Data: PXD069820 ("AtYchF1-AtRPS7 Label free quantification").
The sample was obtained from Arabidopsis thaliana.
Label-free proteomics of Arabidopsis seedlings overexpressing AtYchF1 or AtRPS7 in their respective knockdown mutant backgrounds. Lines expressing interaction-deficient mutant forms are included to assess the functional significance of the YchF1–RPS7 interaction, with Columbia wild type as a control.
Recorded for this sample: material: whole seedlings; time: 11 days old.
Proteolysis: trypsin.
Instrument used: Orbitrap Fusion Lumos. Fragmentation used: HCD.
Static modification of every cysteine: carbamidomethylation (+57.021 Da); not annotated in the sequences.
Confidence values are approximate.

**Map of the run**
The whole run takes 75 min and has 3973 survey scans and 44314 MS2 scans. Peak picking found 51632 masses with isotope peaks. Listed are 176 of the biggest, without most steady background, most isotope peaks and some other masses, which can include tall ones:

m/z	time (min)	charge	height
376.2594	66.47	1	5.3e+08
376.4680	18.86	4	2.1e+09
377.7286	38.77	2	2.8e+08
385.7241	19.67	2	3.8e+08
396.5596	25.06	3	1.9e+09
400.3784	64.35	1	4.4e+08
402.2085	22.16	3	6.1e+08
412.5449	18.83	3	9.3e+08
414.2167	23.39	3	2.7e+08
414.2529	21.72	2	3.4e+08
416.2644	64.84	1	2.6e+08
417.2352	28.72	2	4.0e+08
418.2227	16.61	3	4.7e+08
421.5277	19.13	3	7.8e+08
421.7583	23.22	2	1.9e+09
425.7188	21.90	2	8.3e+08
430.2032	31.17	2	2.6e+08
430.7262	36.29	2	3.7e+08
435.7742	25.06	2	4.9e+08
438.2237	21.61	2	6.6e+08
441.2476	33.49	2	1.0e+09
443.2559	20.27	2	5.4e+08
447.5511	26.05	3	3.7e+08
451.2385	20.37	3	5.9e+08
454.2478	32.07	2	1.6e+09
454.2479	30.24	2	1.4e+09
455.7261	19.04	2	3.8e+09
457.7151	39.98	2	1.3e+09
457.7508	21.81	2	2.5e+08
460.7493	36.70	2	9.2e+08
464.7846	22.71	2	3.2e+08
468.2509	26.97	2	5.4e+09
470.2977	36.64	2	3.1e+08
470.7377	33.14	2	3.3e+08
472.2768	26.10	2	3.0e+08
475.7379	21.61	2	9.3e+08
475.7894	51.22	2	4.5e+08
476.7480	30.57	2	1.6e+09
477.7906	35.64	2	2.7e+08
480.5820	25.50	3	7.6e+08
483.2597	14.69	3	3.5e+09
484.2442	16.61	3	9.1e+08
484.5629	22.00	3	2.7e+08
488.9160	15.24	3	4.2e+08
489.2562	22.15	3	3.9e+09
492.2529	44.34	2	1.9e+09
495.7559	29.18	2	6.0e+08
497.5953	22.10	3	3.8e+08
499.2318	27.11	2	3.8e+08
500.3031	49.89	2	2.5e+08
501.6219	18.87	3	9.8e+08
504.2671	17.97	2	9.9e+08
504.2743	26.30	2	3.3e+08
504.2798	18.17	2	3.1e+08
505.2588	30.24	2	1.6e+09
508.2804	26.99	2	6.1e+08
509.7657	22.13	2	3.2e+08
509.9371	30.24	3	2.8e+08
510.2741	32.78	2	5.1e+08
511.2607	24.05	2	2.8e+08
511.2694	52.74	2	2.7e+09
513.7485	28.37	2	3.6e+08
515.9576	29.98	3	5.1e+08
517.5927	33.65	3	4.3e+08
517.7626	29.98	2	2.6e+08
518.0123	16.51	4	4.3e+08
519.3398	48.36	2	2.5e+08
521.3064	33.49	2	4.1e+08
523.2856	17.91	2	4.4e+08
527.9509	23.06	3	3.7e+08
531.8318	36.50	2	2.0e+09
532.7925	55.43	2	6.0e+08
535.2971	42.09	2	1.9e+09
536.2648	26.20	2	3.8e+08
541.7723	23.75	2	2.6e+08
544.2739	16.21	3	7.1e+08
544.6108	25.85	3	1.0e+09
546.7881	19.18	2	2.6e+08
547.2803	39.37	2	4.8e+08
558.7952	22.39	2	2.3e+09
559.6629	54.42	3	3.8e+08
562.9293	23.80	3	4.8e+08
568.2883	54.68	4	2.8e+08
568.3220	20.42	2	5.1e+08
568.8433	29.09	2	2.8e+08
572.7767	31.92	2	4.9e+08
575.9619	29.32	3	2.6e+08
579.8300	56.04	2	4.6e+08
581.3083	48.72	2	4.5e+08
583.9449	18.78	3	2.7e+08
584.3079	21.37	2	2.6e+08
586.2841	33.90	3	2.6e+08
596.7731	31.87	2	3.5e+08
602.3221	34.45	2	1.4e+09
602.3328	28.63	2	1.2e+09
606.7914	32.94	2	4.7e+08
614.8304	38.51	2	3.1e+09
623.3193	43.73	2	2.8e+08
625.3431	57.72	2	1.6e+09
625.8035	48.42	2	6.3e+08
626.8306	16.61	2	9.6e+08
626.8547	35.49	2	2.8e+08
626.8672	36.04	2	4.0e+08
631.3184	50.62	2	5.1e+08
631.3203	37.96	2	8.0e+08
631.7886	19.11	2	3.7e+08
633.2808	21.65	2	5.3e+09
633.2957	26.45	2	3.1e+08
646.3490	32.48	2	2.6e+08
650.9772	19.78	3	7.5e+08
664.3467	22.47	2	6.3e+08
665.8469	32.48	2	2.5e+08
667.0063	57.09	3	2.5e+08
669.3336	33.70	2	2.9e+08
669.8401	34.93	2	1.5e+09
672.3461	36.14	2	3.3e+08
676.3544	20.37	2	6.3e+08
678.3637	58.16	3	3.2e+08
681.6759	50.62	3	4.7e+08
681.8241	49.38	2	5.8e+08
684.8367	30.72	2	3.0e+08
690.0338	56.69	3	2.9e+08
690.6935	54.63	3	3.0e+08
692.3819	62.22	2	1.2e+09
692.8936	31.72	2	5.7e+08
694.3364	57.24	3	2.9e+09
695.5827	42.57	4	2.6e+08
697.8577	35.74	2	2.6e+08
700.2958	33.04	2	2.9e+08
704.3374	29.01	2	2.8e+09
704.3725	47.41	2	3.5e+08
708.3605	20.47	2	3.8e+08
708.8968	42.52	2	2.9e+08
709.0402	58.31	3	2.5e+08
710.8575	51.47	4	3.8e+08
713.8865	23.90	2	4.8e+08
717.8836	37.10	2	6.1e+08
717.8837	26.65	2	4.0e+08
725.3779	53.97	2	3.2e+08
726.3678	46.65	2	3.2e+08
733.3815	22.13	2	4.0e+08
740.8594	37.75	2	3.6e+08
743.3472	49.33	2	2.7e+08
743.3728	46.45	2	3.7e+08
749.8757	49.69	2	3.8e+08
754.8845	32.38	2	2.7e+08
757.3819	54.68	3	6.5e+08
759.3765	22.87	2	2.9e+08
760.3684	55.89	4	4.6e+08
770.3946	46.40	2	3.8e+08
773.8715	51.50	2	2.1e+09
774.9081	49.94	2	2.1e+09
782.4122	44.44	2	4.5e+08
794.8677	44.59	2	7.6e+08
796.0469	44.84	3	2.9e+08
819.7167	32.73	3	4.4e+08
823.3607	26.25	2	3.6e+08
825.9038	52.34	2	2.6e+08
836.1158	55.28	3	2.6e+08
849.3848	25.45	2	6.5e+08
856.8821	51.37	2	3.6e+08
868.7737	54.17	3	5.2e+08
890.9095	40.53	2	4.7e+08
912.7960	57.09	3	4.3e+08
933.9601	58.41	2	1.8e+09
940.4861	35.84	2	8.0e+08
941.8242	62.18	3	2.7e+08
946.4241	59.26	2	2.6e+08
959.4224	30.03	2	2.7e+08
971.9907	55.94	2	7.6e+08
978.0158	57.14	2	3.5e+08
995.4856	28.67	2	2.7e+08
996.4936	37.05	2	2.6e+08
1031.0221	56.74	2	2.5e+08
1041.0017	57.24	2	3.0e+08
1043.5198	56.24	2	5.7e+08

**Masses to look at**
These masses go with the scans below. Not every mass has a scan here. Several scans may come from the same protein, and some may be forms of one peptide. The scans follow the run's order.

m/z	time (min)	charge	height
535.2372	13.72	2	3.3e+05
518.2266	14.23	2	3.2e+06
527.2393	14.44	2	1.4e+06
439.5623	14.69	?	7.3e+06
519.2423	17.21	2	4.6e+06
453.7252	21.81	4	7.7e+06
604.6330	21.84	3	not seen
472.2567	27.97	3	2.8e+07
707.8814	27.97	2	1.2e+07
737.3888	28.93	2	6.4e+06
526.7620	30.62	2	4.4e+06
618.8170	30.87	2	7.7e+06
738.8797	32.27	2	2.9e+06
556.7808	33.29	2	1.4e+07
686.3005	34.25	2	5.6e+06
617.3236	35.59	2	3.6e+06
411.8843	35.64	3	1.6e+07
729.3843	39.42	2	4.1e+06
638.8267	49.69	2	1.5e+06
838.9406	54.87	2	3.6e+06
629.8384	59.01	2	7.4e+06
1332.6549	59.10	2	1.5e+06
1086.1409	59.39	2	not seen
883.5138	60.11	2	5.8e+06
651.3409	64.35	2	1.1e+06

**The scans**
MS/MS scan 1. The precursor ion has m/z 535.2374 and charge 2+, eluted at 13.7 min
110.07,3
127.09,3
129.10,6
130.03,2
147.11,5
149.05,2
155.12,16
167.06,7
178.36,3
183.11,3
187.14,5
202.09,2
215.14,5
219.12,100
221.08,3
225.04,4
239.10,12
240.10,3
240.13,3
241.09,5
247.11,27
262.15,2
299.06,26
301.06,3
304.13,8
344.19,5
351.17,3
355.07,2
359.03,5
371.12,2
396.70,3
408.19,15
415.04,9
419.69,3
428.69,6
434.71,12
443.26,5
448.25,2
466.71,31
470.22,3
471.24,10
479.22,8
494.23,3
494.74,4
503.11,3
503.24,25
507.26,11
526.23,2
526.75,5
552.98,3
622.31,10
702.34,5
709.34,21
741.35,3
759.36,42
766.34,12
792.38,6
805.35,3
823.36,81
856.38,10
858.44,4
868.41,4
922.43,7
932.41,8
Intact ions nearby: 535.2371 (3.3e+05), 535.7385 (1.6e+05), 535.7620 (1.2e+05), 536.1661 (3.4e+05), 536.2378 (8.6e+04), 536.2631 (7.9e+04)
Assigned peaks: 147.11 = y(1) +K | 351.17 = y(3) +GM[Oxidation] | 408.19 = y(4) +G | 507.26 = y(5) +V | 766.34 = y(8) +GSD | 823.36 = y(9) +G | 922.43 = y(10) +V | 247.11 = b(2) +M[Oxidation]V | 304.13 = b(3) +G | 129.10 = y(1)-18 | 344.19 = y(4)-64 | 443.26 = y(5)-64 | 702.34 = y(8)-64 | 759.36 = y(9)-64 | 805.35 = y(9)-18 | 858.44 = y(10)-64 | 183.11 = b(2)-64 | 240.13 = b(3)-64 | 219.12 = a(2) | 503.24 = prec-64^2+ | 526.23 = prec-18^2+
Peptide matches:
  M[Oxidation]VGGSDVGGM[Oxidation]K, 0.99

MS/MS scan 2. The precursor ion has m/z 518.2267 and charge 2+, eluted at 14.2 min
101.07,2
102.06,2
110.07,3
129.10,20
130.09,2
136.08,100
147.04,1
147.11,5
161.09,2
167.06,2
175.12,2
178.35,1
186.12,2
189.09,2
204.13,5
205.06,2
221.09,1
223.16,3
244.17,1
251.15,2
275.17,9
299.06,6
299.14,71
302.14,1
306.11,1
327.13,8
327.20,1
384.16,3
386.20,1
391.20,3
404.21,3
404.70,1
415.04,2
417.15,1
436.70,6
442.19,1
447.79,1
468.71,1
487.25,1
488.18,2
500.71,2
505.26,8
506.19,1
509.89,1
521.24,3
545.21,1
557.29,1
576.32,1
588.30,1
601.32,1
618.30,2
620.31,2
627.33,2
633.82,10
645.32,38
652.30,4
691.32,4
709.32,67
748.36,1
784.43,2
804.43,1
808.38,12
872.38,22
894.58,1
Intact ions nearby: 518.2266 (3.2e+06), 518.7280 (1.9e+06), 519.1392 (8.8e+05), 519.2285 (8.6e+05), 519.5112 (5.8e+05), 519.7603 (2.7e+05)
Assigned peaks: 147.11 = y(1) +K | 204.13 = y(2) +G | 275.17 = y(3) +A | 404.21 = y(4) +E | 505.26 = y(5) +T | 652.30 = y(6) +M[Oxidation] | 709.32 = y(7) +G | 872.38 = y(8) +Y | 436.70 = y(8)^2+ | 327.13 = b(2) +YY | 384.16 = b(3) +G | 129.10 = y(1)-18 | 130.09 = y(1)-17 | 186.12 = y(2)-18 | 386.20 = y(4)-18 | 487.25 = y(5)-18 | 588.30 = y(6)-64 | 645.32 = y(7)-64 | 808.38 = y(8)-64 | 404.70 = y(8)-64^2+ | 299.14 = a(2) | 205.06 = int GM[Oxidation] | 221.09 = int YG | 302.14 = int TEA | 306.11 = int GM[Oxidation]T | 102.06 = E immonium | 136.08 = Y immonium
Peptide matches:
  YYGM[Oxidation]TEAGK, 0.99

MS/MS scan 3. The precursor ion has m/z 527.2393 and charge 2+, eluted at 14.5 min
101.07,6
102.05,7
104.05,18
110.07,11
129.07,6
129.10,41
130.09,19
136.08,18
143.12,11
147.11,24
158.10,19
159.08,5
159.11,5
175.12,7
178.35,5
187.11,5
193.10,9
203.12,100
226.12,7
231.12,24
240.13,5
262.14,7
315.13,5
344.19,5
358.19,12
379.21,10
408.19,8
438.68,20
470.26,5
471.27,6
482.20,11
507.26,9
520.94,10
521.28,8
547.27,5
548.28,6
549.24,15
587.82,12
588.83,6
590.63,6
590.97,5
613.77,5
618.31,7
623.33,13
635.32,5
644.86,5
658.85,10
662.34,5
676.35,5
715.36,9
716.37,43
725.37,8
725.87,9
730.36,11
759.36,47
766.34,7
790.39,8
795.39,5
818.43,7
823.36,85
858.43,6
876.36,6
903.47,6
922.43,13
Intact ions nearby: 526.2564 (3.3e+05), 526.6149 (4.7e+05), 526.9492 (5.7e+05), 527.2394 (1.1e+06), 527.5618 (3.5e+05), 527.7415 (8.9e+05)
Against scan 1, this peptide measures about 16.00 Da lighter. Shared peaks include that scan's y(1), y(4), y(5), y(8), y(9) and y(10). Shifted by that mass: scan 1's b(2) to 231.12.
Assigned peaks: 147.11 = y(1) +K | 408.19 = y(4) +GGM[Oxidation] | 507.26 = y(5) +V | 766.34 = y(8) +GSD | 823.36 = y(9) +G | 922.43 = y(10) +V | 231.12 = b(2) +MV | 129.10 = y(1)-18 | 130.09 = y(1)-17 | 344.19 = y(4)-64 | 759.36 = y(9)-64 | 858.43 = y(10)-64 | 203.12 = a(2) | 104.05 = M immonium
Peptide matches:
  MVGGSDVGGM[Oxidation]K, 0.99

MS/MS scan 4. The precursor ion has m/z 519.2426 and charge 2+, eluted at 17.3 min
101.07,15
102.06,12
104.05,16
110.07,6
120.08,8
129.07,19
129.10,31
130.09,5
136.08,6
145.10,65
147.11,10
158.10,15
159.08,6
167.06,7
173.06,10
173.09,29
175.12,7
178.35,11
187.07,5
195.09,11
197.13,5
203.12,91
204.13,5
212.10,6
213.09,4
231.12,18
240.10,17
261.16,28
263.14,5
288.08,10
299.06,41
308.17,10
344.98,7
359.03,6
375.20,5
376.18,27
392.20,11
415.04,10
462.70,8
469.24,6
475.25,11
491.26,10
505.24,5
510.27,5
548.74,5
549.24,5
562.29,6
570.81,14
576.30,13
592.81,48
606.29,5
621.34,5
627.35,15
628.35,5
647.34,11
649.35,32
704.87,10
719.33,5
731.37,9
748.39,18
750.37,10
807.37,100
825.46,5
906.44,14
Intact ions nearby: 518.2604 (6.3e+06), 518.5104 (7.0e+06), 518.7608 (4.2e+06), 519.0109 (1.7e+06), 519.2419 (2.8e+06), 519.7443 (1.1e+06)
Compared with scan 3, the neutral mass is about 15.99 Da lighter. The peaks in common include that scan's b(2) and y(1). Moved by the same mass: that scan's y(4) to 392.20, y(5) to 491.26, y(9) to 807.37, y(10) to 906.44.
Assigned peaks: 147.11 = y(1) +K | 392.20 = y(4) +GGM | 491.26 = y(5) +V | 606.29 = y(6) +D | 807.37 = y(9) +GGS | 906.44 = y(10) +V | 231.12 = b(2) +MV | 129.10 = y(1)-18 | 130.09 = y(1)-17 | 203.12 = a(2) | 104.05 = M immonium
Peptide matches:
  MVGGSDVGGMK, 0.99

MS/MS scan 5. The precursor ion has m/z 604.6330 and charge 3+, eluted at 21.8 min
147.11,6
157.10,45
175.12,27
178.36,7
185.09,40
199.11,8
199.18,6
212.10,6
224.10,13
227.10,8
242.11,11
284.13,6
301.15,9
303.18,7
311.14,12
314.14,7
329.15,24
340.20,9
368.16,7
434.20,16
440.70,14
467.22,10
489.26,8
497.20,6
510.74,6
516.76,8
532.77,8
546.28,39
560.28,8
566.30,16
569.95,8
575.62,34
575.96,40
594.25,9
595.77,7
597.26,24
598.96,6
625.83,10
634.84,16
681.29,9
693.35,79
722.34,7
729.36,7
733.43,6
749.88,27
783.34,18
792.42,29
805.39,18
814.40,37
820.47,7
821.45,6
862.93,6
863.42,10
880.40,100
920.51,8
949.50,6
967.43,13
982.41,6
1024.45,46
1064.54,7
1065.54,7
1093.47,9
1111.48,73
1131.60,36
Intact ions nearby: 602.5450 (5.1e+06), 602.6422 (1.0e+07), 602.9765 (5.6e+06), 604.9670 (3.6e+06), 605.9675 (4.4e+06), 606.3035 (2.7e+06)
Assigned peaks: 175.12 = y(1) +R | 303.18 = y(3) +GA | 489.26 = y(4) +W | 546.28 = y(5) +G | 693.35 = y(6) +F | 792.42 = y(7) +V | 920.51 = y(8) +K | 1131.60 = y(10) +PN | 566.30 = y(10)^2+ | 634.84 = y(11)^2+ +H | 749.88 = y(13)^2+ +TE | 814.40 = y(14)^2+ +E | 862.93 = y(15)^2+ +P | 575.62 = y(15)^3+ | 185.09 = b(2) +SP | 314.14 = b(3) +E | 681.29 = b(6) +TEH | 510.74 = b(9)^2+ +PNK | 560.28 = b(10)^2+ +V | 805.39 = y(14)-18^2+ | 157.10 = a(2) | 598.96 = prec-17^3+ | 199.11 = int PE-28 | 212.10 = int PN | 227.10 = int PE | 340.20 = int PNK | 368.16 = int TEH | 497.20 = int ETEH | 594.25 = int PETEH | 575.96 = y(15)^3+ M+1 | 863.42 = y(15)^2+ M+1
Peptide matches:
  SPETEHPNKVFGWGAR, 0.99

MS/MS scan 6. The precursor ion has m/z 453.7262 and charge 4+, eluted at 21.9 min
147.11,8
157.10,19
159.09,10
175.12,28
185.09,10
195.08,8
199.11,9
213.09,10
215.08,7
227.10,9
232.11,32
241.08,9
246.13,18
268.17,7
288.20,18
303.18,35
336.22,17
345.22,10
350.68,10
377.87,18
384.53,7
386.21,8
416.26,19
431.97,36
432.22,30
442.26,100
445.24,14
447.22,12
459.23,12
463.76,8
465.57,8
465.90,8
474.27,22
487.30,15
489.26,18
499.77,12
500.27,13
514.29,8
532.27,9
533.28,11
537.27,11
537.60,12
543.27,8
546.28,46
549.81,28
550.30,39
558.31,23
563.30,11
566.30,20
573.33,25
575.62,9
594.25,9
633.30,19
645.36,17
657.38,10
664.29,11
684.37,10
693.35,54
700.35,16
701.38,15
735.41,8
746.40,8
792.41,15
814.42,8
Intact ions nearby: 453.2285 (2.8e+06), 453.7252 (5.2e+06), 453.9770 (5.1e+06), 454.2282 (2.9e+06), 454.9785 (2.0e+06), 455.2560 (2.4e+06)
Same neutral mass as scan 5, in a different charge state and at about the same time. The peaks in common include scan 5's y(1), y(3), y(4), y(5), y(6), y(7), y(10)^2+ and y(15)^3+.
Assigned peaks: 175.12 = y(1) +R | 303.18 = y(3) +GA | 489.26 = y(4) +W | 546.28 = y(5) +G | 693.35 = y(6) +F | 792.41 = y(7) +V | 566.30 = y(10)^2+ +PNK | 377.87 = y(10)^3+ | 543.27 = y(14)^3+ | 575.62 = y(15)^3+ +P | 431.97 = y(15)^4+ | 185.09 = b(2) +SP | 157.10 = a(2) | 594.25 = int PETEH | 159.09 = W immonium | 432.22 = y(15)^4+ M+1
Peptide matches:
  SPETEHPNKVFGWGAR, 0.99
Likely interfering peptide: KAQMVVQVEAVR, charge 3, m/z 453.26; its peaks: 345.22 = y(3) | 474.27 = y(4) | 558.31 = b(5) | 573.33 = y(5)

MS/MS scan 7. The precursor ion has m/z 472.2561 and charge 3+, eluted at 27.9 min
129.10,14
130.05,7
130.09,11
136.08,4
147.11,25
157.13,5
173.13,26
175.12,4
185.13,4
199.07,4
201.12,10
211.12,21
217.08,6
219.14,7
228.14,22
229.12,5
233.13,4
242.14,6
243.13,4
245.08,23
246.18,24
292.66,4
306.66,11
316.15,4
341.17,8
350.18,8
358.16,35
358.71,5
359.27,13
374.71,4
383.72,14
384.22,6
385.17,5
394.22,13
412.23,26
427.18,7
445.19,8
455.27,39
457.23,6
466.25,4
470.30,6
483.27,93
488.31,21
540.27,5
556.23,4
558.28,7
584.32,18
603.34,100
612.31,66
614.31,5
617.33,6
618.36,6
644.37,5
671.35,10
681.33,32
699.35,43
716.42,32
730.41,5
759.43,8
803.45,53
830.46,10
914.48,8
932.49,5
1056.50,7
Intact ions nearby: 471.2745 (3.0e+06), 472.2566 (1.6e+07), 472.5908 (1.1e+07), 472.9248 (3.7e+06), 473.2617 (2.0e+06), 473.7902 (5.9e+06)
Assigned peaks: 147.11 = y(1) +K | 246.18 = y(2) +V | 359.27 = y(3) +L | 488.31 = y(4) +E | 603.34 = y(5) +D | 716.42 = y(6) +L | 358.71 = y(6)^2+ | 803.45 = y(7) +S | 932.49 = y(8) +E | 228.14 = b(2) +AR | 412.23 = b(4) +PS | 483.27 = b(5) +A | 242.14 = b(5)^2+ | 612.31 = b(6) +E | 306.66 = b(6)^2+ | 699.35 = b(7) +S | 350.18 = b(7)^2+ | 1056.50 = b(10) +LDE | 129.10 = y(1)-18 | 130.09 = y(1)-17 | 470.30 = y(4)-18 | 914.48 = y(8)-18 | 211.12 = b(2)-17 | 394.22 = b(4)-18 | 233.13 = b(5)-18^2+ | 681.33 = b(7)-18 | 341.17 = b(7)-18^2+ | 455.27 = a(5) | 584.32 = a(6) | 671.35 = a(7) | 466.25 = prec-18^3+ | 173.13 = int SL-28 | 199.07 = int ES-18 | 201.12 = int SL | 217.08 = int ES | 229.12 = int LD | 243.13 = int EL | 245.08 = int DE | 316.15 = int SLD | 358.16 = int LDE | 385.17 = int PSAE | 445.19 = int ESLD | 457.23 = int DELV
Peptide matches:
  ARPSAESLDELVK, 0.99

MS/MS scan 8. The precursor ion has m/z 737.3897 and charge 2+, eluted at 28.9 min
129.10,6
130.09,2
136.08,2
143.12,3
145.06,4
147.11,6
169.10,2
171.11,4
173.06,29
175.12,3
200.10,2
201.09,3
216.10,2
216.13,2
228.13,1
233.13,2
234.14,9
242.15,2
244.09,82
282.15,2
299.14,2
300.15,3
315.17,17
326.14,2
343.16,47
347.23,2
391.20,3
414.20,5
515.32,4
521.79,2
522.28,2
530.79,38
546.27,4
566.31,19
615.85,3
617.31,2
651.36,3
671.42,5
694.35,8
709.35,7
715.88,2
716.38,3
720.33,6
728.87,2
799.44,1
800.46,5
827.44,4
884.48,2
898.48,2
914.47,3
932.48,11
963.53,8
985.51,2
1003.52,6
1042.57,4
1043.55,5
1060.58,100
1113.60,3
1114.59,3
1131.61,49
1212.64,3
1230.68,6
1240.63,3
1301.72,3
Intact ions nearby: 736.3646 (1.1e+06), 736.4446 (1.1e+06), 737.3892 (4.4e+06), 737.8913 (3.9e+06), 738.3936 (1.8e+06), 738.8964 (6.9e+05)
Assigned peaks: 147.11 = y(1) +K | 234.14 = y(2) +S | 347.23 = y(3) +L | 515.32 = y(5) +PA | 671.42 = y(6) +R | 800.46 = y(7) +E | 963.53 = y(8) +Y | 1060.58 = y(9) +P | 530.79 = y(9)^2+ | 1131.61 = y(10) +A | 566.31 = y(10)^2+ | 1230.68 = y(11) +V | 615.85 = y(11)^2+ | 1301.72 = y(12) +A | 651.36 = y(12)^2+ | 173.06 = b(1) +[Carbamyl]-E | 244.09 = b(2) +A | 343.16 = b(3) +V | 414.20 = b(4) +A | 1240.63 = b(11) | 129.10 = y(1)-18 | 130.09 = y(1)-17 | 216.13 = y(2)-18 | 1042.57 = y(9)-18 | 1043.55 = y(9)-17 | 521.79 = y(9)-18^2+ | 522.28 = y(9)-17^2+ | 1113.60 = y(10)-18 | 1114.59 = y(10)-17 | 145.06 = a(1) | 216.10 = a(2) | 315.17 = a(3) | 1212.64 = a(11) | 728.87 = prec-17^2+ | 143.12 = int AV-28 | 169.10 = int AP | 171.11 = int AV | 242.15 = int AVA | 546.27 = int PYER | 136.08 = Y immonium
Peptide matches:
  [Carbamyl]-EAVAPYERPALSK, 0.90

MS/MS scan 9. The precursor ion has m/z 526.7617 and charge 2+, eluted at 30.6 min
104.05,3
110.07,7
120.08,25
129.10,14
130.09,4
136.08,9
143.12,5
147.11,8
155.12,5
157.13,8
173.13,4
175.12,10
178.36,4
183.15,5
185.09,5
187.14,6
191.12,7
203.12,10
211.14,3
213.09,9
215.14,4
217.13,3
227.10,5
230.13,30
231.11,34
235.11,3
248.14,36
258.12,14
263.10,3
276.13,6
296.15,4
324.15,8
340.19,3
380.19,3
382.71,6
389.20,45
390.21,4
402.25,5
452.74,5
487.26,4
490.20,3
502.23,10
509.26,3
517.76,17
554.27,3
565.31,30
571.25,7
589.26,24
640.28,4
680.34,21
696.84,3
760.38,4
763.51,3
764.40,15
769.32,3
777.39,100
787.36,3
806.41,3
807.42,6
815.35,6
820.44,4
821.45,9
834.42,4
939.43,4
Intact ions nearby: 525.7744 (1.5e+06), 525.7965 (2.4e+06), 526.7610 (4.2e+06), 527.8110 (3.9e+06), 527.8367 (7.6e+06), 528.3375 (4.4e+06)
Assigned peaks: 175.12 = y(1) +R | 402.25 = y(3) +NI | 565.31 = y(4) +Y | 680.34 = y(5) +D | 777.39 = y(6) +P | 389.20 = y(6)^2+ | 276.13 = b(2) +QF | 380.19 = y(6)-18^2+ | 258.12 = b(2)-18 | 248.14 = a(2) | 517.76 = prec-18^2+ | 185.09 = int PD-28 | 213.09 = int PD | 490.20 = int PDYN | 120.08 = F immonium | 136.08 = Y immonium
Peptide matches:
  QFPDYNIR, 0.99

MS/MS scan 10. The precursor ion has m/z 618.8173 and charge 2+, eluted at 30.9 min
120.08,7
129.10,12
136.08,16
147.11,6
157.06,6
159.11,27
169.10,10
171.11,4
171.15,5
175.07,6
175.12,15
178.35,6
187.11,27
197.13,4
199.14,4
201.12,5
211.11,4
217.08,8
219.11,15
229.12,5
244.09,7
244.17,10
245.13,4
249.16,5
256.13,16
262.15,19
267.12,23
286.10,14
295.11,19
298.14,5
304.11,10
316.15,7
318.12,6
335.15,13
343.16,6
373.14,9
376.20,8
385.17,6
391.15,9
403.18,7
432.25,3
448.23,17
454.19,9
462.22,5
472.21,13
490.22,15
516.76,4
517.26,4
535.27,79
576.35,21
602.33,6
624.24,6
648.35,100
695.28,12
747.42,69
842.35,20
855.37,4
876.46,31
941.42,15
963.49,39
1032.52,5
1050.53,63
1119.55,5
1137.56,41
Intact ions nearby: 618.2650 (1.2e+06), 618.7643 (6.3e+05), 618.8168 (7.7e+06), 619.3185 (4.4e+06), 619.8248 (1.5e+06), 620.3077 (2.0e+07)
Assigned peaks: 175.12 = y(1) +R | 335.15 = y(2) +C | 448.23 = y(3) +L | 535.27 = y(4) +S | 648.35 = y(5) +L | 747.42 = y(6) +V | 876.46 = y(7) +E | 963.49 = y(8) +S | 1050.53 = y(9) +S | 1137.56 = y(10) +S | 187.11 = b(2) +VS | 490.22 = b(5) +SSE | 318.12 = y(2)-17 | 1032.52 = y(9)-18 | 516.76 = y(9)-18^2+ | 1119.55 = y(10)-18 | 169.10 = b(2)-18 | 256.13 = b(3)-18 | 343.16 = b(4)-18 | 472.21 = b(5)-18 | 159.11 = a(2) | 462.22 = a(5) | 157.06 = int SS-18 | 175.07 = int SS | 201.12 = int LS | 211.11 = int EV-18 | 217.08 = int SE | 229.12 = int EV | 286.10 = int SSE-18 | 298.14 = int SEV-18 | 304.11 = int SSE | 316.15 = int SEV | 391.15 = int SSSE | 403.18 = int SSEV | 517.26 = y(9)-18^2+ M+1
Peptide matches:
  VSSSEVLSLCR, 0.99

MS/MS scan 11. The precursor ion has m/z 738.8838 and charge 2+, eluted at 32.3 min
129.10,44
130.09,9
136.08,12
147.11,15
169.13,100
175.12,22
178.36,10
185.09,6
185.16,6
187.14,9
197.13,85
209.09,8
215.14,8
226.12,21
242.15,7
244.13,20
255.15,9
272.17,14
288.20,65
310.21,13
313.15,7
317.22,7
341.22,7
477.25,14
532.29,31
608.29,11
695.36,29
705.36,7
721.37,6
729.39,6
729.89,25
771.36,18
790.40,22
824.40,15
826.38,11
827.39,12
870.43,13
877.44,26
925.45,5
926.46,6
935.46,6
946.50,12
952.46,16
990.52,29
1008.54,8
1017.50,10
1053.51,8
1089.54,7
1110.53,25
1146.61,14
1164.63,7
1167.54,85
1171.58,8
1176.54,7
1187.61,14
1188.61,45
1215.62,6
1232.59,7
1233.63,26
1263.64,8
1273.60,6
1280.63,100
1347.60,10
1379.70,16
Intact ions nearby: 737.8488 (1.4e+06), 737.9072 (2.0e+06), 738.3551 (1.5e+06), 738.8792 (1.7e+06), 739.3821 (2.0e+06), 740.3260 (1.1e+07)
Assigned peaks: 175.12 = y(1) +R | 790.40 = y(6) | 877.44 = y(7) +S | 990.52 = y(8) +L | 1146.61 = y(10) +GV | 244.13 = b(2) +DK | 1215.62 = b(11) | 226.12 = b(2)-18 | 313.15 = b(3)-18
Peptide matches:
  DKSGVLSPFHFSR, 0.98
Likely interfering peptide: PVLGGTQEYPYPR, charge 2, m/z 738.88; its peaks: 197.13 = b(2) | 272.17 = y(2) | 310.21 = b(3) | 532.29 = y(4) | 695.36 = y(5) | 824.40 = y(6) | 952.46 = y(7) | 1053.51 = y(8) | 1110.53 = y(9) | 1167.54 = y(10) | 1280.63 = y(11) | 1379.70 = y(12)

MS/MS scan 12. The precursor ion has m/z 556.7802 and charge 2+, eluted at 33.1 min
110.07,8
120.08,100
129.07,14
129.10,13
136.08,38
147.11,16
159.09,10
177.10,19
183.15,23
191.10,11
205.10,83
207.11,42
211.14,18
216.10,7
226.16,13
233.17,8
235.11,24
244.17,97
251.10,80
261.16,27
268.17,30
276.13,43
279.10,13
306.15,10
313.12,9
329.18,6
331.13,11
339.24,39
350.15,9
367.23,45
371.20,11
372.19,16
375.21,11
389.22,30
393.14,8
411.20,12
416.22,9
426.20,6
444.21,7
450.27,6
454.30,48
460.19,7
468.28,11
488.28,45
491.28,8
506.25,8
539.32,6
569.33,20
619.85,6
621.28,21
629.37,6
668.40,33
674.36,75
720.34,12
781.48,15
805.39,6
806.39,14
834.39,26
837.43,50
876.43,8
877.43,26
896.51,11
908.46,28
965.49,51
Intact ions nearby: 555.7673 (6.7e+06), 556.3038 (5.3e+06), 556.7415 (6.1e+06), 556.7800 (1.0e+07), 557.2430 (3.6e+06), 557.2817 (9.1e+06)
Assigned peaks: 147.11 = y(1) +K | 261.16 = y(3) +GG | 389.22 = y(4) +Q | 488.28 = y(5) +V | 674.36 = y(6) +W | 837.43 = y(7) +Y | 908.46 = y(8) +A | 965.49 = y(9) +G | 205.10 = b(2) +FG | 276.13 = b(3) +A | 129.10 = y(1)-18 | 371.20 = y(4)-18 | 372.19 = y(4)-17 | 834.39 = b(7)-18 | 177.10 = a(2) | 207.11 = int AY-28 | 235.11 = int AY | 350.15 = int YW | 120.08 = F immonium | 136.08 = Y immonium | 159.09 = W immonium
Peptide matches:
  FGAYWVQGGK, 0.99
Likely interfering peptide: AGSDLVDPLPK, charge 2, m/z 556.30; its peaks: 129.07 = b(2) | 216.10 = b(3) | 244.17 = y(2) | 331.13 = b(4) | 444.21 = b(5) | 454.30 = y(4) | 569.33 = y(5) | 668.40 = y(6) | 781.48 = y(7) | 896.51 = y(8)

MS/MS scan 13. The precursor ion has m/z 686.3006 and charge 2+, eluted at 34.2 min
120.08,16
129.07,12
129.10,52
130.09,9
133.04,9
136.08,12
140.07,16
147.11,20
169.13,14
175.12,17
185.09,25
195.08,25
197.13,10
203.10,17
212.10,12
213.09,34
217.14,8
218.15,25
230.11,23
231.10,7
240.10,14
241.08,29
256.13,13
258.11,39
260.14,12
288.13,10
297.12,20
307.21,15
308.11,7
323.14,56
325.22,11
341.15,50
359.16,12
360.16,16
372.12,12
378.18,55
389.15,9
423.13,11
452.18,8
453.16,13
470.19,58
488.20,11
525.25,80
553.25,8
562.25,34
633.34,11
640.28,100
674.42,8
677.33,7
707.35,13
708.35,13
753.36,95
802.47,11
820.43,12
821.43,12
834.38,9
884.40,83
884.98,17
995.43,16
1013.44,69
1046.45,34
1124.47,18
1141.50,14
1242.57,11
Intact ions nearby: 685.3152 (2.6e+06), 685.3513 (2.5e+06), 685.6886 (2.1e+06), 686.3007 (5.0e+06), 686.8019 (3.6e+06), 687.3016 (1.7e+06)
Assigned peaks: 147.11 = y(1) +K | 218.15 = y(2) +A | 378.18 = y(3) +C | 525.25 = y(4) +F | 640.28 = y(5) +D | 753.36 = y(6) +L | 884.40 = y(7) +M | 1013.44 = y(8) +E | 1141.50 = y(9) +Q | 231.10 = b(2) +ET | 359.16 = b(3) +Q | 488.20 = b(4) +E | 129.10 = y(1)-18 | 130.09 = y(1)-17 | 995.43 = y(8)-18 | 1124.47 = y(9)-17 | 562.25 = y(9)-18^2+ | 213.09 = b(2)-18 | 341.15 = b(3)-18 | 470.19 = b(4)-18 | 203.10 = a(2) | 212.10 = int TQ-18 | 230.11 = int TQ | 240.10 = int QE-18 | 258.11 = int QE | 308.11 = int FC | 360.16 = int MLD | 389.15 = int QEM | 423.13 = int DFC | 120.08 = F immonium | 133.04 = C(cam) immonium
Peptide matches:
  ETQEMLDFCAK, 0.99

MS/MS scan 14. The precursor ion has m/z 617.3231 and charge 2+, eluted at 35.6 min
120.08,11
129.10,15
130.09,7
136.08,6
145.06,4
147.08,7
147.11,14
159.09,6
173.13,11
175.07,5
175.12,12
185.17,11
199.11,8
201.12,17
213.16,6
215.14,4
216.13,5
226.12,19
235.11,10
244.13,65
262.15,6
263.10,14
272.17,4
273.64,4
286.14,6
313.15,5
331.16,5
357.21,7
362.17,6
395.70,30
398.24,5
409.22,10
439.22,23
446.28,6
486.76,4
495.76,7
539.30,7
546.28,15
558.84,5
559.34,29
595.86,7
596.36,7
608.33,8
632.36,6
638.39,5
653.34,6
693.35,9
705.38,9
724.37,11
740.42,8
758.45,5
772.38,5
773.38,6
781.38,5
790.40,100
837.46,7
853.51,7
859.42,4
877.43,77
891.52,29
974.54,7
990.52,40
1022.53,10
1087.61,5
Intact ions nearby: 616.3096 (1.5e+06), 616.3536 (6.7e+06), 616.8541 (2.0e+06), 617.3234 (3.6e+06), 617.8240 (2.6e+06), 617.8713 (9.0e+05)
Relative to scan 11, the neutral mass is about 243.12 Da lighter. Recurring here: scan 11's y(1), y(6), y(7) and y(8).
Assigned peaks: 175.12 = y(1) +R | 262.15 = y(2) +S | 409.22 = y(3) +F | 546.28 = y(4) +H | 693.35 = y(5) +F | 790.40 = y(6) +P | 395.70 = y(6)^2+ | 877.43 = y(7) +S | 439.22 = y(7)^2+ | 990.52 = y(8) +L | 495.76 = y(8)^2+ | 145.06 = b(2) +SG | 244.13 = b(3) +V | 357.21 = b(4) +L | 486.76 = b(9)^2+ | 773.38 = y(6)-17 | 859.42 = y(7)-18 | 226.12 = b(3)-18 | 216.13 = a(3) | 173.13 = int LS-28 | 185.17 = int VL-28 | 201.12 = int LS | 213.16 = int VL | 235.11 = int FS | 120.08 = F immonium
Peptide matches:
  SGVLSPFHFSR, 0.99

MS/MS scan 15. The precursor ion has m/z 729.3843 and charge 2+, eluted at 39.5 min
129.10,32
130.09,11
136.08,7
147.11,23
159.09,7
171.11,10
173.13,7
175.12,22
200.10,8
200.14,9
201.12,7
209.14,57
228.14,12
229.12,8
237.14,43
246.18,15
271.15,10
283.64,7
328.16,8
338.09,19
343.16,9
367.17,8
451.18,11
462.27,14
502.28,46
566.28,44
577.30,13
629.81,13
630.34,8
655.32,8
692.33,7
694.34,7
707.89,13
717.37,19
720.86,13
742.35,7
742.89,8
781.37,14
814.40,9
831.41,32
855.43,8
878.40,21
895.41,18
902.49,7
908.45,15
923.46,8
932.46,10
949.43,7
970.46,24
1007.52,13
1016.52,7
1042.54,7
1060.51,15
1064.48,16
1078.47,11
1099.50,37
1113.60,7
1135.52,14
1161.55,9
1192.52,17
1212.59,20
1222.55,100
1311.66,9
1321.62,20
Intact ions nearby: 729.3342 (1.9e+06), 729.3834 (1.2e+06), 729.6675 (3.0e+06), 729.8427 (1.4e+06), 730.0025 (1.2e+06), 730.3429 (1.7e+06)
Assigned peaks: 147.11 = y(1) +K | 246.18 = y(2) +V | 271.15 = b(2) +[Carbamyl]-AR | 655.32 = b(6) | 328.16 = b(6)^2+ | 742.35 = b(7) +S | 855.43 = b(8) +L | 970.46 = b(9) +D | 1099.50 = b(10) +E | 1212.59 = b(11) +L | 1311.66 = b(12) +V | 129.10 = y(1)-18 | 130.09 = y(1)-17
Peptide matches:
  [Carbamyl]-ARPSAESLDELVK, 0.40

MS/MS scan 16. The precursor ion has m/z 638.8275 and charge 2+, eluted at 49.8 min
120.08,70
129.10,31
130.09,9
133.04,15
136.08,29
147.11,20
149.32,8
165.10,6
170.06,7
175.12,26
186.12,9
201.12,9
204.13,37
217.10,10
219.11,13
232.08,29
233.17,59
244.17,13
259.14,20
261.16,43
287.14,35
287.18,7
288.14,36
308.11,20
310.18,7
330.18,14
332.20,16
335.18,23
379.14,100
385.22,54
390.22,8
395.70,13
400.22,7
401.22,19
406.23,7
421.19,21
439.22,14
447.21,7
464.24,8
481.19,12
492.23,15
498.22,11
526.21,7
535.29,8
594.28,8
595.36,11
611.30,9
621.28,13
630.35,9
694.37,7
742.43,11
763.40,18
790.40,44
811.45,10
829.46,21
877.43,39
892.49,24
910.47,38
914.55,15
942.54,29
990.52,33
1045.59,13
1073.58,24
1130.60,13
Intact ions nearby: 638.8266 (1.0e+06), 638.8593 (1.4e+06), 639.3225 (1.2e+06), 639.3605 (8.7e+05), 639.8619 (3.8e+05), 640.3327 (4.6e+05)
Assigned peaks: 175.12 = y(1) +R | 790.40 = y(6) | 395.70 = y(6)^2+ | 877.43 = y(7) +S | 439.22 = y(7)^2+ | 990.52 = y(8) +L | 287.14 = b(3) +[Carbamyl]-SGV | 400.22 = b(4) +L | 170.06 = b(2)-18 | 259.14 = a(3) | 120.08 = F immonium
Peptide matches:
  [Carbamyl]-SGVLSPFHFSR, 0.30

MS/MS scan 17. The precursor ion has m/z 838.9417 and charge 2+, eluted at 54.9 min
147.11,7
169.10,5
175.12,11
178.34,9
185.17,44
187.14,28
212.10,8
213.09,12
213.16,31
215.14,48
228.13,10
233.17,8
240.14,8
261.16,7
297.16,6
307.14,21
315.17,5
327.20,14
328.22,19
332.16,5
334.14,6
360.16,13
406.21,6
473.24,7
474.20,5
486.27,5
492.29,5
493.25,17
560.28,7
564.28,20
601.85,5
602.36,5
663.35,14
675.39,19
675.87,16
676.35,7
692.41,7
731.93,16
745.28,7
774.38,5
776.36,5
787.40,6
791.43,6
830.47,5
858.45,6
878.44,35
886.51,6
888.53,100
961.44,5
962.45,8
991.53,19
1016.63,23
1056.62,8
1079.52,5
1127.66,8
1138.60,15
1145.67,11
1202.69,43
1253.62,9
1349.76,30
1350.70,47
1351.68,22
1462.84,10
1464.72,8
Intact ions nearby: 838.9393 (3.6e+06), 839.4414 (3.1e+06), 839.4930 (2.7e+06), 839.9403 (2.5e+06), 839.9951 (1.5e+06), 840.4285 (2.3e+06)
Assigned peaks: 147.11 = y(1) +K | 307.14 = y(2) +C | 406.21 = y(3) +V | 493.25 = y(4) +S | 564.28 = y(5) +A | 663.35 = y(6) +V | 878.44 = y(8) +SQ | 991.53 = y(9) +L | 1138.60 = y(10) +F | 1253.62 = y(11) +D | 1464.72 = y(13) +NP | 213.16 = b(2) +VI | 327.20 = b(3) +N | 774.38 = y(7)-17 | 185.17 = a(2) | 297.16 = int SQV-18 | 315.17 = int SQV | 360.16 = int PDF | 473.24 = int PDFL | 474.20 = int NPDF
Peptide matches:
  VINPDFLSQVASVCK, 0.99
Likely interfering peptide: TLLFGEKPVTVFGIR, charge 2, m/z 838.99; its peaks: 175.12 = y(1) | 215.14 = b(2) | 328.22 = b(3) | 492.29 = y(4) | 692.41 = y(6) | 886.51 = b(8) | 888.53 = y(8) | 1016.63 = y(9) | 1145.67 = y(10) | 1202.69 = y(11) | 1349.76 = y(12) | 1462.84 = y(13)

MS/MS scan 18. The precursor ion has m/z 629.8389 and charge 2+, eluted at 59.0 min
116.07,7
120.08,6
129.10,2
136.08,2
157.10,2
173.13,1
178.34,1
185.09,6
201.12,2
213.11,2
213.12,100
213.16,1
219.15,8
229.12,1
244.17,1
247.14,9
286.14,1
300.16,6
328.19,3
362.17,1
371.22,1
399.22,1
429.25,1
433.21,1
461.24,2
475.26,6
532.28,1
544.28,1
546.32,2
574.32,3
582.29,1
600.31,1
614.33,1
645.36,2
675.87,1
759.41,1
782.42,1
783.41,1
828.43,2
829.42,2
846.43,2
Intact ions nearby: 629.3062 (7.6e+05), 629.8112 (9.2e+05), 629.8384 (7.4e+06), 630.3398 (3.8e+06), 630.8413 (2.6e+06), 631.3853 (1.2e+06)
Assigned peaks: 116.07 = y(1) +P | 213.12 = y(2) +P | 300.16 = y(3) +S | 247.14 = b(2) +FV | 475.26 = b(4) +ID | 574.32 = b(5) +V | 645.36 = b(6) +A | 759.41 = b(7) +N | 846.43 = b(8) +S | 828.43 = b(8)-18 | 219.15 = a(2) | 157.10 = int SP-28 | 173.13 = int SL-28 | 185.09 = int SP | 201.12 = int SL | 213.16 = int VI | 229.12 = int ID | 286.14 = int DVA | 328.19 = int VID | 399.22 = int IDVA | 120.08 = F immonium
Peptide matches:
  FVIDVANSLSPP, 0.99

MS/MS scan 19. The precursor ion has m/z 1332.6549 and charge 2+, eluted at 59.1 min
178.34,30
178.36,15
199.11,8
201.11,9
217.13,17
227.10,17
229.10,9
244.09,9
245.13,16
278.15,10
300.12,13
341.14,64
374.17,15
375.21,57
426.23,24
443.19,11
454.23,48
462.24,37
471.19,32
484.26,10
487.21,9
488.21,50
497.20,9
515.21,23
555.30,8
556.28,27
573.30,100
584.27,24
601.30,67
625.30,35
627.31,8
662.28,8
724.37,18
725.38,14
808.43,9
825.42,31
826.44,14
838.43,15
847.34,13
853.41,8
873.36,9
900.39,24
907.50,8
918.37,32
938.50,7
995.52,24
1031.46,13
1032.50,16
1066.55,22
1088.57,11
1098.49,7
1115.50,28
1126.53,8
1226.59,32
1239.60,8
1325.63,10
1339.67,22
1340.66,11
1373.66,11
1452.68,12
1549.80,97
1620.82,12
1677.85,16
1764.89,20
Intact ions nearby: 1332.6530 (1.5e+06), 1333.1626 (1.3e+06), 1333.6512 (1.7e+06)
Assigned peaks: 278.15 = y(2) +MK | 375.21 = y(3) +P | 462.24 = y(4) +S | 625.30 = y(5) +Y | 724.37 = y(6) +V | 825.42 = y(7) +T | 938.50 = y(8) +I | 995.52 = y(9) +G | 1066.55 = y(10) +A | 1226.59 = y(11) +C | 1339.67 = y(12) +L | 1549.80 = y(14) +PL | 1677.85 = y(16) +GA | 1764.89 = y(17) +S | 1032.50 = y(20)^2+ +PSD | 245.13 = b(2) +FP | 374.17 = b(3) +E | 488.21 = b(4) +N | 601.30 = b(5) +L | 1115.50 = b(11) | 1325.63 = b(13) +PL | 471.19 = b(4)-17 | 584.27 = b(5)-17 | 217.13 = a(2) | 573.30 = a(5) | 199.11 = int PE-28 | 201.11 = int PM-28 | 227.10 = int PE | 229.10 = int PM | 244.09 = int EN | 300.12 = int PSD | 341.14 = int PEN | 454.23 = int PENL | 484.26 = int PLLC | 515.21 = int PSDSGA
Peptide matches:
  FPENLPSDSGAPLLCAGITVYSPMK, 0.99

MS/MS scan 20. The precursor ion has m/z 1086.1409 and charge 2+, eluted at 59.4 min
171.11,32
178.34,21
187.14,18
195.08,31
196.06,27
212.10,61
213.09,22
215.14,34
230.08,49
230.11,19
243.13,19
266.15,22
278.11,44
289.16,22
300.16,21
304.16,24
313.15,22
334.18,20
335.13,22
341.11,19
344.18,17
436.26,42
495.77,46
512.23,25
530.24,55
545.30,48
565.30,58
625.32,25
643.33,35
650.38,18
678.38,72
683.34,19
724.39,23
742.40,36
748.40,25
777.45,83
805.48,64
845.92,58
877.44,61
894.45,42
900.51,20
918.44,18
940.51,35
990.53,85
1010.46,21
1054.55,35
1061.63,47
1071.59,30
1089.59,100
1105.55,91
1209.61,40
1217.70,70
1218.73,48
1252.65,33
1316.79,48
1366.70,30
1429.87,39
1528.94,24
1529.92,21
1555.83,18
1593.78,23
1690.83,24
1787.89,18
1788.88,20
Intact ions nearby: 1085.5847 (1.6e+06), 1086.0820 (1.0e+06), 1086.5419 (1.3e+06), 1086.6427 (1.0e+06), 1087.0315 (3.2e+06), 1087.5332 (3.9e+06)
Assigned peaks: 805.48 = y(7) | 1061.63 = y(10) +GAK | 1316.79 = y(13) +VGV | 1429.87 = y(14) +I | 1528.94 = y(15) +V | 215.14 = b(2) +TL | 344.18 = b(3) +E | 530.24 = b(5) +AD | 643.33 = b(6) +I | 742.40 = b(7) +V | 650.38 = y(13)-17^2+ | 512.23 = b(5)-18 | 625.32 = b(6)-18 | 724.39 = b(7)-18 | 187.14 = a(2) | 300.16 = int ADI
Peptide matches:
  TLEADIVIVGVGAKPLTSLFK, 0.90

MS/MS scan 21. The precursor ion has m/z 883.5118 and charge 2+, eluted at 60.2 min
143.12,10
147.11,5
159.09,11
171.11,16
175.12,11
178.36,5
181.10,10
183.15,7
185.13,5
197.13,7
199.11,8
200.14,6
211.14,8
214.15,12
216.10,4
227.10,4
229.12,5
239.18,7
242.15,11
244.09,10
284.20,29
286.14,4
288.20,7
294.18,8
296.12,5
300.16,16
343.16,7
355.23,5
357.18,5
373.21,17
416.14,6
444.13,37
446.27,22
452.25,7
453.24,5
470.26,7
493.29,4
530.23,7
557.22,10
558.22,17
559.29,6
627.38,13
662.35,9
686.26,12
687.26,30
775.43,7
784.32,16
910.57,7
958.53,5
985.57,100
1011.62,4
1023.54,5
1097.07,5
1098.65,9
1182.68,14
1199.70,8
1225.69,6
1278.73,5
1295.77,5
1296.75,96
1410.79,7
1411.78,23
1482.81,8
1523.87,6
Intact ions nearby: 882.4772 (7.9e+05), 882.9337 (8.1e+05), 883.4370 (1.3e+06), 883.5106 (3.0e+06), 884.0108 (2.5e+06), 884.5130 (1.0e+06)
Assigned peaks: 175.12 = y(1) +R | 288.20 = y(2) +L | 446.27 = y(4) +SA | 662.35 = y(6) +TD | 775.43 = y(7) +L | 985.57 = y(9) +PL | 493.29 = y(9)^2+ | 1098.65 = y(10) +L | 1199.70 = y(11) +T | 1296.75 = y(12) +P | 1411.78 = y(13) +D | 1482.81 = y(14) +A | 171.11 = b(2) +GL | 284.20 = b(3) +L | 355.23 = b(4) +A | 470.26 = b(5) +D | 1182.68 = y(11)-17 | 1278.73 = y(12)-18 | 452.25 = b(5)-18 | 143.12 = a(2) | 181.10 = int PT-18 | 183.15 = int LP-28 | 185.13 = int LA | 199.11 = int PT | 211.14 = int LP | 300.16 = int LAD
Peptide matches:
  GLLADPTLPLLTDSALR, 0.99
Likely interfering peptide: QIIDLGNTGLLPLEIR, charge 2, m/z 883.02; its peaks: 242.15 = b(2) | 627.38 = y(5) | 910.57 = y(8) | 1011.62 = y(9) | 1295.77 = y(12) | 1410.79 = y(13) | 1523.87 = y(14)

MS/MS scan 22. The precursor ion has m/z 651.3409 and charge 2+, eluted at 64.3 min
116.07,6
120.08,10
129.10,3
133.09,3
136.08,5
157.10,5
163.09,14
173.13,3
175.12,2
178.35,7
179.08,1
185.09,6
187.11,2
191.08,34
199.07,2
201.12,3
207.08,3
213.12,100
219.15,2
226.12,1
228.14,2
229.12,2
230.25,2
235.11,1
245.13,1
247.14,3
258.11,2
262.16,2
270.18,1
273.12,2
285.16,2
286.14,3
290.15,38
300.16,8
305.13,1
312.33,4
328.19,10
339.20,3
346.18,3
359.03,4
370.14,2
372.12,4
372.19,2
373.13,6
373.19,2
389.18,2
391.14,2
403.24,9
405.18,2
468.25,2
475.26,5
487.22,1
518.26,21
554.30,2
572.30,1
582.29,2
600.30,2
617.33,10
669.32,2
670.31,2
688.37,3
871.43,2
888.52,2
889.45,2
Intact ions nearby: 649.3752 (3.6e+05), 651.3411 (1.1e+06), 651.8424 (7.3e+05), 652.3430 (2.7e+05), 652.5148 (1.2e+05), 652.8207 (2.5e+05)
Compared with scan 18, this peptide measures about 43.00 Da heavier. Recurring here: scan 18's y(1), y(2) and y(3). Moved by the same mass: scan 18's b(2) to 290.15, b(4) to 518.26, b(5) to 617.33, b(6) to 688.37, b(8) to 889.45.
Assigned peaks: 116.07 = y(1) +P | 213.12 = y(2) +P | 300.16 = y(3) +S | 191.08 = b(1) +[Carbamyl]-F | 290.15 = b(2) +V | 403.24 = b(3) +I | 518.26 = b(4) +D | 617.33 = b(5) +V | 688.37 = b(6) +A | 889.45 = b(8) +NS | 871.43 = b(8)-18 | 163.09 = a(1) | 262.16 = a(2) | 157.10 = int SP-28 | 173.13 = int SL-28 | 185.09 = int SP | 201.12 = int SL | 229.12 = int ID | 273.12 = int ANS | 285.16 = int VAN | 286.14 = int DVA | 328.19 = int VID | 372.19 = int VANS | 120.08 = F immonium
Peptide matches:
  [Carbamyl]-FVIDVANSLSPP, 0.90

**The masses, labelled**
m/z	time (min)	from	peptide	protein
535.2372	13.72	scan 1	M[Oxidation]VGGSDVGGM[Oxidation]K	CAD9
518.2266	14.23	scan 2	YYGM[Oxidation]TEAGK	CAD9
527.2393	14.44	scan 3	MVGGSDVGGM[Oxidation]K	CAD9
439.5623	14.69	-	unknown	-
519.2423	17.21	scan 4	MVGGSDVGGMK	CAD9
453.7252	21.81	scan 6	SPETEHPNKVFGWGAR	CAD9
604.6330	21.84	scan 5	SPETEHPNKVFGWGAR	CAD9
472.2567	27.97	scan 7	ARPSAESLDELVK	MDAR1
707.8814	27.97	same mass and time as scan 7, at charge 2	ARPSAESLDELVK	MDAR1
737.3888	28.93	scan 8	[Carbamyl]-EAVAPYERPALSK	MDAR1
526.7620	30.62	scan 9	QFPDYNIR	hypothetical protein (A0A384KR66)
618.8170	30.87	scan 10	VSSSEVLSLCR	hypothetical protein (A0A384KR66)
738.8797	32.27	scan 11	DKSGVLSPFHFSR	CAD9
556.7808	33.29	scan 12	FGAYWVQGGK	MDAR1
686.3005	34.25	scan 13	ETQEMLDFCAK	CAD9
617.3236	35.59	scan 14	SGVLSPFHFSR	CAD9 (or a close relative)
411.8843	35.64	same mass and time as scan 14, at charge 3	SGVLSPFHFSR	CAD9 (or a close relative)
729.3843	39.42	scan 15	[Carbamyl]-ARPSAESLDELVK (only a guess)	MDAR1, if the peptide is right
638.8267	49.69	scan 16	[Carbamyl]-SGVLSPFHFSR (only a guess)	CAD9 (or a close relative), if the peptide is right
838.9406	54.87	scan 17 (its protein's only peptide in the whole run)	VINPDFLSQVASVCK	hypothetical protein (A0A7G2E7V2) (rests on one peptide)
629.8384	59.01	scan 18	FVIDVANSLSPP	CAD9
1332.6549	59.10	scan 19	FPENLPSDSGAPLLCAGITVYSPMK	CAD9
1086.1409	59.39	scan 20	TLEADIVIVGVGAKPLTSLFK	MDAR1
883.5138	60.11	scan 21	GLLADPTLPLLTDSALR	HP30-2
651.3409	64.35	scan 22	[Carbamyl]-FVIDVANSLSPP	CAD9

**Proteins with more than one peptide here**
- Scans 1, 2, 3, 4, 5, 6, 11, 13, 14, 18, 19 and 22: 8 peptides of Probable cinnamyl alcohol dehydrogenase 9 (CAD9, P42734). These scans cover residues 4-32, 152-185, 297-318 and 349-360 of its 360 residues. 1 of the peptides could also come from a close relative. Scan 16 may belong here too.
- Scans 7, 8, 12 and 20: 4 peptides of Monodehydroascorbate reductase 1, peroxisomal (MDAR1, Q9LFA3). These scans cover residues 40-52, 249-269, 381-390 and 413-425 of its 434 residues. Scan 15 may belong here too.
- Scans 9 and 10: 2 peptides of hypothetical protein (At5g61220, A0A384KR66). These scans cover residues 2-12 and 20-27 of its 87 residues.